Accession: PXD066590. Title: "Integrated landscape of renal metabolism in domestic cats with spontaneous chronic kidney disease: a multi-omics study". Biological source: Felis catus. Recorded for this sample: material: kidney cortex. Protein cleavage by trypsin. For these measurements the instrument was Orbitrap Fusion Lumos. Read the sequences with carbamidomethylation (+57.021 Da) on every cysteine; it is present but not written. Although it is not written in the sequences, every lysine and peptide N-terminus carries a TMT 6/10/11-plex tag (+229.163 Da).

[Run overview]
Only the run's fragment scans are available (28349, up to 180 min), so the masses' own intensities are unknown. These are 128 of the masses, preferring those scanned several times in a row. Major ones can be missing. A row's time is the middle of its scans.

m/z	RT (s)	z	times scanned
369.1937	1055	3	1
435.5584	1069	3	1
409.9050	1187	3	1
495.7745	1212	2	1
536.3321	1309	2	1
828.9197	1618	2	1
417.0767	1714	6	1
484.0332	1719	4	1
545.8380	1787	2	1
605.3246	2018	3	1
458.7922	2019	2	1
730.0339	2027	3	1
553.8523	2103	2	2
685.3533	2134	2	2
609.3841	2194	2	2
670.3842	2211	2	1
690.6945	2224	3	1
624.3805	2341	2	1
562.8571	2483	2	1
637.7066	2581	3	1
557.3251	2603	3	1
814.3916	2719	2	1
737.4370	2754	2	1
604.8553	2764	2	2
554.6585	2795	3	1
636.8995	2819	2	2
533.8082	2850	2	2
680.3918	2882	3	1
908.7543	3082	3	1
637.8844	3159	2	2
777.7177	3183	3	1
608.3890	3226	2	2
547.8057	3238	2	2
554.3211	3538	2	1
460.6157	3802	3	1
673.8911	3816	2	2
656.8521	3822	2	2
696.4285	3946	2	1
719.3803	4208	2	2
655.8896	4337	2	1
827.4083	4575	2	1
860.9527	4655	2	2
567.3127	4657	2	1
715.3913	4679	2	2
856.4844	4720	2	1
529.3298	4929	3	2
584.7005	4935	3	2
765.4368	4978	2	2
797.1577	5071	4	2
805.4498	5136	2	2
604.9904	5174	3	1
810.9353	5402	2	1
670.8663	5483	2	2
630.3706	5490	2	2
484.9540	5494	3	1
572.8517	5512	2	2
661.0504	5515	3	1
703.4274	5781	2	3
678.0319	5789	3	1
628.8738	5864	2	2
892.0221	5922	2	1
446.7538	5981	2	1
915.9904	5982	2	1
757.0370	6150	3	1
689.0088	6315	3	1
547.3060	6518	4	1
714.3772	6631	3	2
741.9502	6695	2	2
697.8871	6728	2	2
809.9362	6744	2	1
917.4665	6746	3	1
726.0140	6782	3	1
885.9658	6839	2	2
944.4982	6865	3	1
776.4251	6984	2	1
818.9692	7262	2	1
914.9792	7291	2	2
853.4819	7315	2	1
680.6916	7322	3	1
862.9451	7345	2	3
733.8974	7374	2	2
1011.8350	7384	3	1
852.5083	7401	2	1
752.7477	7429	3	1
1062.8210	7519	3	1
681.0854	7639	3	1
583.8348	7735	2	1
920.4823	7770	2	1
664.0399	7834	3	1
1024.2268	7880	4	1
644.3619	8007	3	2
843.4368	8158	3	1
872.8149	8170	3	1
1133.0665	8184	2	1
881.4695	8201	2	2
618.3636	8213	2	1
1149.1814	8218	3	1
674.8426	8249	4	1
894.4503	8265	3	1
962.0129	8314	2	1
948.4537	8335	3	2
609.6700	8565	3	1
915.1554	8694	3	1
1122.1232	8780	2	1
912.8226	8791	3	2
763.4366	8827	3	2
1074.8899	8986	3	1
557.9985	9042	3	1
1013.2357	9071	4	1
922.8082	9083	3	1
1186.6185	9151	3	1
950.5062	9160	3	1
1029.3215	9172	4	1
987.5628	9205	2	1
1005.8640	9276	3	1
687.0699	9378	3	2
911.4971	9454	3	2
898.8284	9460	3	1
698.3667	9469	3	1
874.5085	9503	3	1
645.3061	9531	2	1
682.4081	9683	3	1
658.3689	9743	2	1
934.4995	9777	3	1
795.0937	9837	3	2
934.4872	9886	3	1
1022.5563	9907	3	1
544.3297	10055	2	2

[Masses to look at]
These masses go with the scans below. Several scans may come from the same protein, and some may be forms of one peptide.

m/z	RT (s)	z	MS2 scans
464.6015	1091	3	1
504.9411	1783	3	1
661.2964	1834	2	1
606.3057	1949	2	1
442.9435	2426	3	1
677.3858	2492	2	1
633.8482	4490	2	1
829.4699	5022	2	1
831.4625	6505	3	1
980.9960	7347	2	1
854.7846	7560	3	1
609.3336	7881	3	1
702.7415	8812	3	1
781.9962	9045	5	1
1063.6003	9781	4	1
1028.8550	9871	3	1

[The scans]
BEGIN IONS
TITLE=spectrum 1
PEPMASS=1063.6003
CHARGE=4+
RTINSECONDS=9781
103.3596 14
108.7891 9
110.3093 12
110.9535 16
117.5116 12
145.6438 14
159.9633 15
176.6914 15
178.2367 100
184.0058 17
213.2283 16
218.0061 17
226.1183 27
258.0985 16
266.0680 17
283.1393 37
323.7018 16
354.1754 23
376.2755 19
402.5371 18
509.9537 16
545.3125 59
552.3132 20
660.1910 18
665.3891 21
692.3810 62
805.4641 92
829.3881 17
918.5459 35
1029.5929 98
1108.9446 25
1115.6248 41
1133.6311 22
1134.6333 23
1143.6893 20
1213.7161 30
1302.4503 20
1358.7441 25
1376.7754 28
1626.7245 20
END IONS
Peptide call: SLDFILSQPQPGQAVVIIIGGAQEALYAIPGTHHLVLR
Reliability: low
Runners-up: nothing close
From: Acyltransferase (MOGAT3, A0ABI7W8V4), if the peptide is right
Fragment ions: y9 = 1029.5929, y11 = 1213.7161, y12 = 1376.7754, b3 = 545.3125, b4 = 692.3810, b5 = 805.4641, b6 = 918.5459, b8 = 1133.6311, b10 = 1358.7441, b8-18 = 1115.6248, int. QP = 226.1183, int. QPG = 283.1393, int. QPQ = 354.1754, int. PGQAVV = 552.3132, b8 iso1 = 1134.6333

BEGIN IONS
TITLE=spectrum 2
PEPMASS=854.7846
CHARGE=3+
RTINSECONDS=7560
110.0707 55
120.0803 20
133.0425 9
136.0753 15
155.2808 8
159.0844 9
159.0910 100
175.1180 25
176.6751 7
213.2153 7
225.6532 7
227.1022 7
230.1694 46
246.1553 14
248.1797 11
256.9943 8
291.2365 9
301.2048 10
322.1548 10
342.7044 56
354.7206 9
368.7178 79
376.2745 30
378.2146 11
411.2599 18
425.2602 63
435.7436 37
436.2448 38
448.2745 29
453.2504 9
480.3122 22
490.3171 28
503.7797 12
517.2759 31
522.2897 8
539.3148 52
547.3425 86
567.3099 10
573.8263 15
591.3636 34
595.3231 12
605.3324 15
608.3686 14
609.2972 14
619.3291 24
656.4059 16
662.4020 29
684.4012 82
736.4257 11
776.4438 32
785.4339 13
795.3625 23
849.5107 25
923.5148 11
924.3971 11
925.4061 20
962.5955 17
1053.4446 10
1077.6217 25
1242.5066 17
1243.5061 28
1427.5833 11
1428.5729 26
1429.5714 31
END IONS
Peptide call: LHQQLLDCLSDSFNATNK
Reliability: high
Runners-up: nothing close
From: Single-pass membrane protein with coiled-coil domains 3 (SMCO3, A0ABI7ZVH3)
Fragment ions: y1 = 376.2745, y2 = 490.3171, y3 = 591.3636, y4 = 662.4020, y5 = 776.4438, y6 = 923.5148, b2 = 480.3122, b3 = 608.3686, b4 = 736.4257, b4^2 = 368.7178, b5 = 849.5107, b5^2 = 425.2602, b6 = 962.5955, b7 = 1077.6217, b7^2 = 539.3148, b8^2 = 619.3291, y6-18^2 = 453.2504, imm H = 110.0707, imm F = 120.0803, imm C(cam) = 133.0425, cleaved tag = 230.1694
Probably mixed in: AFVHWYVGEGMEEGEFSEAR [z=3] - y1 = 175.1180, y2 = 246.1553, b2 = 448.2745, b3 = 547.3425, y5 = 609.2972, b4 = 684.4012, y7 = 795.3625, y8 = 924.3971, y9 = 1053.4446

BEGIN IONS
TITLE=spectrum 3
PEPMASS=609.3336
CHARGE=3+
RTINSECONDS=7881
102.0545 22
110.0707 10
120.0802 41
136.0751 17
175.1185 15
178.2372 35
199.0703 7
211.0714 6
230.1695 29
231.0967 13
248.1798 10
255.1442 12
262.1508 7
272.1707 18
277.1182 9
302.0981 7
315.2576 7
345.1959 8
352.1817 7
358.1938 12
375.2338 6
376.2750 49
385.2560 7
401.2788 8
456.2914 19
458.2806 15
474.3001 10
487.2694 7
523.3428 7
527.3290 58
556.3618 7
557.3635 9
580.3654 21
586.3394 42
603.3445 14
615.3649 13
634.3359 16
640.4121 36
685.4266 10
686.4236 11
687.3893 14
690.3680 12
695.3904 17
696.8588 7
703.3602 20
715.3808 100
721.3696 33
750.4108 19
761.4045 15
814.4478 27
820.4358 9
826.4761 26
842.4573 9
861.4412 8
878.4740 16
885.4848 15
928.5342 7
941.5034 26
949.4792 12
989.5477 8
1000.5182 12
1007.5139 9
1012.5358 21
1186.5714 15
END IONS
Peptide call: DLQEVADGEIAALPR
Reliability: high
Runners-up: nothing close
From: Mitochondrial ribosomal protein S14 (MRPS14, A0ABI7WHQ2)
Fragment ions: y1 = 175.1185, y2 = 272.1707, y3 = 385.2560, y4 = 456.2914, y5 = 527.3290, y6 = 640.4121, y8 = 826.4761, y9 = 941.5034, y10 = 1012.5358, b1 = 345.1959, b2 = 458.2806, b3 = 586.3394, b4 = 715.3808, b5 = 814.4478, b6 = 885.4848, b7 = 1000.5182, b9 = 1186.5714, y2-17 = 255.1442, a4 = 687.3893, int. DGE = 302.0981, imm E = 102.0545, cleaved tag = 230.1695

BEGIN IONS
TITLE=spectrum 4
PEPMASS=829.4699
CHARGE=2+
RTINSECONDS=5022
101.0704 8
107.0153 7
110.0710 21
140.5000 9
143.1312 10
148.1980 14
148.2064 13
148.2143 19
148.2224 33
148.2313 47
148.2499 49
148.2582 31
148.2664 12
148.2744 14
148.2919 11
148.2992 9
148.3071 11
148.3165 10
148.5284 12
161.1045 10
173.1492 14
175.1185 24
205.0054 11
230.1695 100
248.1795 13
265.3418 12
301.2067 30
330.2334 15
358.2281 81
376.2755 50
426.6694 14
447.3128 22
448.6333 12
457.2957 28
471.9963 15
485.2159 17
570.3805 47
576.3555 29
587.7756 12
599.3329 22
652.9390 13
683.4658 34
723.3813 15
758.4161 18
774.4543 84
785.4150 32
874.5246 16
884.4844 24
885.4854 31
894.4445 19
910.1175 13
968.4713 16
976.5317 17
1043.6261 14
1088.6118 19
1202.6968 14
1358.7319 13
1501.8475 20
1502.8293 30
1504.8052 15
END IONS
Peptide call: AGPGSWVPTEAK
Reliability: high
Runners-up: nothing close
From: Syndecan/Neurexin domain-containing protein (SDC4, A0ABI8A6R7)
Fragment ions: y1 = 376.2755, y2 = 447.3128, y3 = 576.3555, y5 = 774.4543, b1 = 301.2067, b2 = 358.2281, b5 = 599.3329, b6 = 785.4150, b7 = 884.4844, a2 = 330.2334, cleaved tag = 230.1695

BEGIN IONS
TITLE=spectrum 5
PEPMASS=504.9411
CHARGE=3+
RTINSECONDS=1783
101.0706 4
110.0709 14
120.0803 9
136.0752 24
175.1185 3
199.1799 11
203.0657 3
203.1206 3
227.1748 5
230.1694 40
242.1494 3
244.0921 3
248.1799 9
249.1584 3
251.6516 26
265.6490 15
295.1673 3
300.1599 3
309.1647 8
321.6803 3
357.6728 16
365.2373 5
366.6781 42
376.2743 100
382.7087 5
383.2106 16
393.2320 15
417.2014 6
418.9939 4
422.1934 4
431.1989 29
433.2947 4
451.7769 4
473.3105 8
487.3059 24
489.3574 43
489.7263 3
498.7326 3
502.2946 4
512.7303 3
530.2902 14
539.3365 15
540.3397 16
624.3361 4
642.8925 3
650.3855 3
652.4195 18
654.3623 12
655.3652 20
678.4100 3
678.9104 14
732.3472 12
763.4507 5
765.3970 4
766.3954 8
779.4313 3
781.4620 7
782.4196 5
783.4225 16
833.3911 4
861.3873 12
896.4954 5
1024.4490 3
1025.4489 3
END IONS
Peptide call: YHSDEYIK
Reliability: high
Runners-up: nothing close
From: Histone deacetylase 2 (HDAC2, A0ABI7X931)
Fragment ions: y1 = 376.2743, y2 = 489.3574, y3 = 652.4195, y4 = 781.4620, y5 = 896.4954, b1 = 393.2320, b2 = 530.2902, b2^2 = 265.6490, b3^2 = 309.1647, b4 = 732.3472, b4^2 = 366.6781, b5 = 861.3873, b5^2 = 431.1989, b6 = 1024.4490, b6^2 = 512.7303, y4-18 = 763.4507, b3-18^2 = 300.1599, b4-18^2 = 357.6728, b5-18^2 = 422.1934, a1 = 365.2373, a2 = 502.2946, a5 = 833.3911, int. SD = 203.0657, imm H = 110.0709, imm Y = 136.0752, cleaved tag = 230.1694, b6 iso1 = 1025.4489

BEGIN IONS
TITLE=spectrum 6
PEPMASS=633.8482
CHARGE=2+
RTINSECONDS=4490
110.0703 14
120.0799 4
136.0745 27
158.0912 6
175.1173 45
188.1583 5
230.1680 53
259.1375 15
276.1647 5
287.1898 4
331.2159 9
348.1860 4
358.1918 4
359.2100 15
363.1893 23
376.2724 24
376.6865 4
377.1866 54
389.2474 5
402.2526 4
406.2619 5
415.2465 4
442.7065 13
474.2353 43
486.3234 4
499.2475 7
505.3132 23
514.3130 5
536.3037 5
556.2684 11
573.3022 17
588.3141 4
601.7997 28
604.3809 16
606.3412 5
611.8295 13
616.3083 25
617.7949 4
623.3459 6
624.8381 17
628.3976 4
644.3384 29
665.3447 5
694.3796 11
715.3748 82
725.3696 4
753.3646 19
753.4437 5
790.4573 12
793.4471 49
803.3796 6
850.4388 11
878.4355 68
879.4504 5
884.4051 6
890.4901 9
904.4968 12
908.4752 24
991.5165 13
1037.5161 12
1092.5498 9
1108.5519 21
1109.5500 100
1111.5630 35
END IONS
Peptide call: EDVAAYITR
Reliability: high
Runners-up: nothing close
From: alanine transaminase (GPT2, A0ABI7W8L2)
Fragment ions: y1 = 175.1173, y2 = 276.1647, y3 = 389.2474, y5 = 623.3459, y6 = 694.3796, y7 = 793.4471, y8 = 908.4752, b1 = 359.2100, b2 = 474.2353, b3 = 573.3022, b4 = 644.3384, b5 = 715.3748, b6 = 878.4355, b7 = 991.5165, y1-17 = 158.0912, y2-17 = 259.1375, a1 = 331.2159, a6 = 850.4388, prec-18^2 = 624.8381, int. AYI = 348.1860, imm Y = 136.0745, cleaved tag = 230.1680

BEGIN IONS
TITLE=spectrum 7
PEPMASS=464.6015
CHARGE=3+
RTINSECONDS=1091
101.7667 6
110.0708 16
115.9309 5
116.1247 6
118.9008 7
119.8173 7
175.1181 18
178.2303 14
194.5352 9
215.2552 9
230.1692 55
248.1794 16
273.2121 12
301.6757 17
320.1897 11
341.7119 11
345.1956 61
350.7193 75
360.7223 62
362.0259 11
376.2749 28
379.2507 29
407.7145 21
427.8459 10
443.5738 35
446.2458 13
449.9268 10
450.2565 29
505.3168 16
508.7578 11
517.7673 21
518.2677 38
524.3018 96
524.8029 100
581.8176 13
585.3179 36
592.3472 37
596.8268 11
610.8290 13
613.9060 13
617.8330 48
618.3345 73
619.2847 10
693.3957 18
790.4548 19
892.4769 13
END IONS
Peptide call: DTRPTSEK
Reliability: high
Runners-up: nothing close
From: Phosphoacetylglucosamine mutase (PGM3, A0ABI7XB34)
Fragment ions: y1 = 376.2749, y2 = 505.3168, y3 = 592.3472, y4 = 693.3957, y5 = 790.4548, y7^2 = 524.3018, b1 = 345.1956, b2 = 446.2458, b3^2 = 301.6757, b7^2 = 508.7578, b3-17 = 585.3179, cleaved tag = 230.1692, y7^2 iso1 = 524.8029

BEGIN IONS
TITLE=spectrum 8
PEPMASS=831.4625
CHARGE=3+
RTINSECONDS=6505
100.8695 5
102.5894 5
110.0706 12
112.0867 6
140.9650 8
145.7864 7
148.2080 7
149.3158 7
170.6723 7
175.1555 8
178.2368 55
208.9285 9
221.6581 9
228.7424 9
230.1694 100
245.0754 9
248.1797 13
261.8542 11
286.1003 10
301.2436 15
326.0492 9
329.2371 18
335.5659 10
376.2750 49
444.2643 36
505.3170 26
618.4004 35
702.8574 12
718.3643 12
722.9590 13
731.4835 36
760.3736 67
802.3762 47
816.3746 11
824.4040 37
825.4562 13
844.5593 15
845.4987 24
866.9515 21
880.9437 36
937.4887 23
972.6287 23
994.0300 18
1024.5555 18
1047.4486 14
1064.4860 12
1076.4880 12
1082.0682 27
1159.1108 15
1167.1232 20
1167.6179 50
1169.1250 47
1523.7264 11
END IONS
Peptide call: no confident match

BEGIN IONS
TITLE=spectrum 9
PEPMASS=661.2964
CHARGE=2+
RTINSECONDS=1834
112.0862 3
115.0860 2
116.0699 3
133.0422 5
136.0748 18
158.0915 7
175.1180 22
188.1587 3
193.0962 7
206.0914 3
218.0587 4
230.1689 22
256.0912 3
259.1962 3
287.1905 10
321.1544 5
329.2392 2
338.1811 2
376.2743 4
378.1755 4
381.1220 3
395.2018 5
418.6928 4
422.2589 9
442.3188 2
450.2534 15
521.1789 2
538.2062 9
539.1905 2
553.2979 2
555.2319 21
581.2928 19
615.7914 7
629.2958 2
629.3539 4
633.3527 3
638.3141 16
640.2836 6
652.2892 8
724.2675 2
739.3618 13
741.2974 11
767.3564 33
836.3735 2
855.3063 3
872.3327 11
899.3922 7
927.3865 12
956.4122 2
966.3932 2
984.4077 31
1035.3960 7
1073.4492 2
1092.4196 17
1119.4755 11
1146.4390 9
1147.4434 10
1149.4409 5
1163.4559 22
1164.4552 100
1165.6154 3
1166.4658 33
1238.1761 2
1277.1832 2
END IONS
Peptide call: GYMGECGYR
Reliability: high
Runners-up: nothing close
From: alanine transaminase (GPT2, A0ABI7W8L2)
Fragment ions: y1 = 175.1180, y2 = 338.1811, y3 = 395.2018, y4 = 555.2319, y6 = 741.2974, y7 = 872.3327, y8 = 1035.3960, b1 = 287.1905, b2 = 450.2534, b3 = 581.2928, b4 = 638.3141, b5 = 767.3564, b6 = 927.3865, b7 = 984.4077, y1-17 = 158.0915, y2-17 = 321.1544, y3-17 = 378.1755, y4-17 = 538.2062, y6-17 = 724.2675, y7-17 = 855.3063, b7-18 = 966.3932, a1 = 259.1962, a2 = 422.2589, a3 = 553.2979, a5 = 739.3618, a6 = 899.3922, a7 = 956.4122, prec-18^2 = 652.2892, int. CG = 218.0587, int. CGY = 381.1220, imm R-17 = 112.0862, imm C(cam) = 133.0422, imm Y = 136.0748, cleaved tag = 230.1689

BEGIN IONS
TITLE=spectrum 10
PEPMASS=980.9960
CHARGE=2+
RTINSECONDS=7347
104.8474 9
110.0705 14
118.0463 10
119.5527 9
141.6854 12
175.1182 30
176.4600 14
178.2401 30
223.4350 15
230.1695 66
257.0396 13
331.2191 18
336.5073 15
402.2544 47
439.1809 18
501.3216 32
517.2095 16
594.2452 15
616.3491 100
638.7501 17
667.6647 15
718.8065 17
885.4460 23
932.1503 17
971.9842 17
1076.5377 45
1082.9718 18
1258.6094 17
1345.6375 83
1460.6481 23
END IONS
Peptide call: TAVDGPDLEMLTGQER
Reliability: fairly high
Runners-up: nothing close
From: peptidylprolyl isomerase (FKBP8, A0ABI8AP23)
Fragment ions: y1 = 175.1182, y9 = 1076.5377, y12 = 1345.6375, y13 = 1460.6481, b1 = 331.2191, b2 = 402.2544, b3 = 501.3216, b4 = 616.3491, b7 = 885.4460, b10 = 1258.6094, prec-18^2 = 971.9842, cleaved tag = 230.1695

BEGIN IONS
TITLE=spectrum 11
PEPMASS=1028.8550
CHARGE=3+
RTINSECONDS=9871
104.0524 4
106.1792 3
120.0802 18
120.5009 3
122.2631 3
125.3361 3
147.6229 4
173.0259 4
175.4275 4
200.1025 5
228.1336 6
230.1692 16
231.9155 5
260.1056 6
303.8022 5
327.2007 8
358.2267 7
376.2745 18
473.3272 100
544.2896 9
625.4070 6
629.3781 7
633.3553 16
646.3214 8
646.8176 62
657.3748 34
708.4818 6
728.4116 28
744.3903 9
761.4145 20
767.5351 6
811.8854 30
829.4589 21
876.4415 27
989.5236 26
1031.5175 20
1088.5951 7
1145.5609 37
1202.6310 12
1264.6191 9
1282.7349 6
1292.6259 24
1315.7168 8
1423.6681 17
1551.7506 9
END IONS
Peptide call: QEGIATSDNFMQAFLNVLDQCPK
Reliability: high
Runners-up: nothing close
From: Eukaryotic translation initiation factor 4 gamma 2 (EIF4G2, A0ABI7YNH9)
Fragment ions: y1 = 376.2745, y2 = 473.3272, y3 = 633.3553, y4 = 761.4145, y5 = 876.4415, y6 = 989.5236, y7 = 1088.5951, y8 = 1202.6310, y9 = 1315.7168, b1 = 358.2267, b3 = 544.2896, b4 = 657.3748, b5 = 728.4116, b6 = 829.4589, b8 = 1031.5175, b9 = 1145.5609, b10 = 1292.6259, b11 = 1423.6681, y4-17 = 744.3903, a4 = 629.3781, int. QA = 200.1025, int. LN = 228.1336, int. MQ = 260.1056, int. LNV = 327.2007, imm M = 104.0524, imm F = 120.0802, cleaved tag = 230.1692

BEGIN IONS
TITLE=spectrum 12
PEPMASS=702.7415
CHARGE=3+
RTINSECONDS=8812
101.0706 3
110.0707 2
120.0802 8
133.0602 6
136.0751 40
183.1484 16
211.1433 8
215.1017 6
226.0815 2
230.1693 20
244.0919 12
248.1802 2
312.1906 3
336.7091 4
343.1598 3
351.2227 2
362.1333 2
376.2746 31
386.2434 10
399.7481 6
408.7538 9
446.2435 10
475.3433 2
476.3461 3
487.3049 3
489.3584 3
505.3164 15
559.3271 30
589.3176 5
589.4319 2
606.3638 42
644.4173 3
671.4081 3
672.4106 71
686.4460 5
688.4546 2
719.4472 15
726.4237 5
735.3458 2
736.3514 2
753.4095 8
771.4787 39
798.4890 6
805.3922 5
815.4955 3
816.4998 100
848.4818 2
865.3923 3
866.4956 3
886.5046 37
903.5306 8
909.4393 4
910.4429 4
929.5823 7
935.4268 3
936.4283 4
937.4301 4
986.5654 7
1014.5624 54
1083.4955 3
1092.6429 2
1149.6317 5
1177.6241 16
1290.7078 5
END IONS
Peptide call: SELLVDQYLPLTEK
Reliability: high
Runners-up: nothing close
From: Perilipin (PLIN2, A0ABI7YFU1)
Fragment ions: y1 = 376.2746, y2 = 505.3164, y3 = 606.3638, y4 = 719.4472, y5 = 816.4998, y5^2 = 408.7538, y6 = 929.5823, y7 = 1092.6429, b2 = 446.2435, b3 = 559.3271, b4 = 672.4106, b5 = 771.4787, b6 = 886.5046, b7 = 1014.5624, b8 = 1177.6241, b9 = 1290.7078, y2-18 = 487.3049, y4-18^2 = 351.2227, y5-18 = 798.4890, y5-18^2 = 399.7481, a4 = 644.4173, a7 = 986.5654, a8 = 1149.6317, int. LP-28 = 183.1484, int. LP = 211.1433, int. VD = 215.1017, int. DQ = 244.0919, int. PLT = 312.1906, int. VDQ = 343.1598, imm Q = 101.0706, imm Y = 136.0751, cleaved tag = 230.1693

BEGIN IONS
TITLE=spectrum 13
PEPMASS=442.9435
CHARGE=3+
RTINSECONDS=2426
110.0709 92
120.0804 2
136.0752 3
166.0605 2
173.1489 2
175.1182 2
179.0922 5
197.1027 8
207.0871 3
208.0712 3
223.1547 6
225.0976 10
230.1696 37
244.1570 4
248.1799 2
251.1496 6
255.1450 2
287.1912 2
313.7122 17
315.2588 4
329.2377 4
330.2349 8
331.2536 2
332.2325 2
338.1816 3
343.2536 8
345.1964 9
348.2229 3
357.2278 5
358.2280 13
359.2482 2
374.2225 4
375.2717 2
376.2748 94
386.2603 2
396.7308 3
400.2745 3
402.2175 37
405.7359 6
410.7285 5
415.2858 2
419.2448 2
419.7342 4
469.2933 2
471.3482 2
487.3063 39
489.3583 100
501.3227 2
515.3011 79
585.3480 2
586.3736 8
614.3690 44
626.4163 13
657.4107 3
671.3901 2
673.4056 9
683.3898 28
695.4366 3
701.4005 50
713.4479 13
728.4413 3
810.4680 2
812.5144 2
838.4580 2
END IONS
Peptide call: unknown

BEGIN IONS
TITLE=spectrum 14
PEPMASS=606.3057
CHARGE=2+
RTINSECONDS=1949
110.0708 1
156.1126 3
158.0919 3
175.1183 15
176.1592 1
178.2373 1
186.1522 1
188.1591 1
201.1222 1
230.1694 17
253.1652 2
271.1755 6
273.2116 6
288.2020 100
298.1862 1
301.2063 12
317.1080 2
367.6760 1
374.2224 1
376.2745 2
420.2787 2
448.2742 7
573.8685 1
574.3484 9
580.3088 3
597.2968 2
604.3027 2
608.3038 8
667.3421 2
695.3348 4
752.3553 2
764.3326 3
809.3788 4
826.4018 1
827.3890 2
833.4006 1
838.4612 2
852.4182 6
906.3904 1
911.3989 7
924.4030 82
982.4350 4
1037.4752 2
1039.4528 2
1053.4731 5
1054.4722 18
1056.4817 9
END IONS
Peptide call: AFCSGGDIR
Reliability: high
Runners-up: nothing close
From: 3-hydroxyisobutyryl-CoA hydrolase (HIBCH, A0ABI7ZCK7)
Fragment ions: y1 = 175.1183, y2 = 288.2020, y6 = 604.3027, y7 = 764.3326, y8 = 911.3989, b1 = 301.2063, b2 = 448.2742, b3 = 608.3038, b4 = 695.3348, b5 = 752.3553, b6 = 809.3788, b7 = 924.4030, y1-17 = 158.0919, y2-17 = 271.1755, b7-18 = 906.3904, a1 = 273.2116, a2 = 420.2787, a3 = 580.3088, a4 = 667.3421, prec-18^2 = 597.2968, int. SGGD = 317.1080, cleaved tag = 230.1694

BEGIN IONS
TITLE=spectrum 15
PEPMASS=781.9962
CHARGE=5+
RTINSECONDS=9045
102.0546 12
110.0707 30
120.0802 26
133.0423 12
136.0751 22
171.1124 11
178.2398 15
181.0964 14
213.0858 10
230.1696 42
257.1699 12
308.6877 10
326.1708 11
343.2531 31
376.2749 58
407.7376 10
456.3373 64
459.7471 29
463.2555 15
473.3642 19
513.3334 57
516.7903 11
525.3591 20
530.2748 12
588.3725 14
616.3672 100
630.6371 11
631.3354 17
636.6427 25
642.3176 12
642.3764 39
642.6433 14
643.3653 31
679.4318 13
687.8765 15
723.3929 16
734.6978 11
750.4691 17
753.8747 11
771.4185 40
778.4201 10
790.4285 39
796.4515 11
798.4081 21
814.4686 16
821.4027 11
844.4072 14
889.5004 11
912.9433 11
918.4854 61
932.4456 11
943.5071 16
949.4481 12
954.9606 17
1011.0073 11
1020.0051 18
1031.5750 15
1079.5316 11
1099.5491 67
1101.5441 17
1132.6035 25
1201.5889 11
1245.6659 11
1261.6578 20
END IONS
Peptide call: ILCPTEEEVSHYHTLYMQALETLFEEHK
Reliability: high
Runners-up: nothing close
From: Acyltransferase (MOGAT3, A0ABI7W8V4)
Fragment ions: y1 = 376.2749, y2 = 513.3334, y2^2 = 257.1699, y3 = 642.3764, y4 = 771.4185, y5 = 918.4854, y5^2 = 459.7471, y6 = 1031.5750, y8 = 1261.6578, y8^2 = 631.3354, y9^2 = 687.8765, y10^2 = 723.3929, b1 = 343.2531, b2 = 456.3373, b3 = 616.3672, b5 = 814.4686, b6 = 943.5071, b8 = 1201.5889, b12^2 = 844.4072, b13^2 = 912.9433, b14^3 = 642.6433, b15^2 = 1020.0051, b16^2 = 1101.5441, b16^3 = 734.6978, y11-18^2 = 778.4201, b5-18 = 796.4515, b11-18^2 = 753.8747, b15-18^2 = 1011.0073, a3 = 588.3725, imm E = 102.0546, imm H = 110.0707, imm F = 120.0802, imm C(cam) = 133.0423, imm Y = 136.0751, cleaved tag = 230.1696

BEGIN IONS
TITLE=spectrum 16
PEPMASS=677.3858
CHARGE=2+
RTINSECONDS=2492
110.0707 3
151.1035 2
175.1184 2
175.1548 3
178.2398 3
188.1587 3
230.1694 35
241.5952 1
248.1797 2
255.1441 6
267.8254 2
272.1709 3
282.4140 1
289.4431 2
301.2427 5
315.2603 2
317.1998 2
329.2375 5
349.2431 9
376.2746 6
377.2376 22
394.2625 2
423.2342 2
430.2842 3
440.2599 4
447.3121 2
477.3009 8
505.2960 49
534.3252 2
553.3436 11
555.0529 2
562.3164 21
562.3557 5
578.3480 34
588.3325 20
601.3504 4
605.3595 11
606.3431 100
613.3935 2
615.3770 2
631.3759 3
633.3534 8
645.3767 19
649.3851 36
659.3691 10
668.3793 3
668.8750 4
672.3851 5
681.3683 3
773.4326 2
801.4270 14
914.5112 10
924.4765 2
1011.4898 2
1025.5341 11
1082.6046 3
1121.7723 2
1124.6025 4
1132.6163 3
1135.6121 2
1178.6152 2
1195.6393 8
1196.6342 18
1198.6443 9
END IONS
Peptide call: VTGNAELPAPR
Reliability: high
Runners-up: nothing close
From: Amine oxidase domain-containing protein (PAOX, A0ABI7X9X9)
Fragment ions: y1 = 175.1184, y2 = 272.1709, y4 = 440.2599, y5 = 553.3436, y10 = 1025.5341, b1 = 329.2375, b2 = 430.2842, b4 = 601.3504, b5 = 672.3851, b6 = 801.4270, b7 = 914.5112, b9 = 1082.6046, y2-17 = 255.1441, y4-17 = 423.2342, a1 = 301.2427, a6 = 773.4326, prec-18^2 = 668.3793, prec-17^2 = 668.8750, cleaved tag = 230.1694

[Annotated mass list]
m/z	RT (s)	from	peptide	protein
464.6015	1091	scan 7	DTRPTSEK	PGM3
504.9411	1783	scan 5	YHSDEYIK	HDAC2
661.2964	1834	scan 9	GYMGECGYR	GPT2
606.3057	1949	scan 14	AFCSGGDIR	HIBCH
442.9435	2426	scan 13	not assigned	-
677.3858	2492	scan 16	VTGNAELPAPR	PAOX
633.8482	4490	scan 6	EDVAAYITR	GPT2
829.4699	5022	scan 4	AGPGSWVPTEAK	SDC4
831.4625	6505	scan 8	not assigned	-
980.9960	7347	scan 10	TAVDGPDLEMLTGQER	FKBP8
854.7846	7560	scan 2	LHQQLLDCLSDSFNATNK	SMCO3
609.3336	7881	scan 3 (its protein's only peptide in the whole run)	DLQEVADGEIAALPR	MRPS14 (rests on one peptide)
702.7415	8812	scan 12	SELLVDQYLPLTEK	PLIN2
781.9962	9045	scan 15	ILCPTEEEVSHYHTLYMQALETLFEEHK	MOGAT3
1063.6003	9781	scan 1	SLDFILSQPQPGQAVVIIIGGAQEALYAIPGTHHLVLR (uncertain)	MOGAT3, if the peptide is right
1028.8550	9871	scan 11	QEGIATSDNFMQAFLNVLDQCPK	EIF4G2

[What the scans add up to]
- Scans 6 and 9: 2 peptides of alanine transaminase (GPT2, A0ABI7W8L2). These scans cover residues 318-326 and 499-507 of its 724 residues.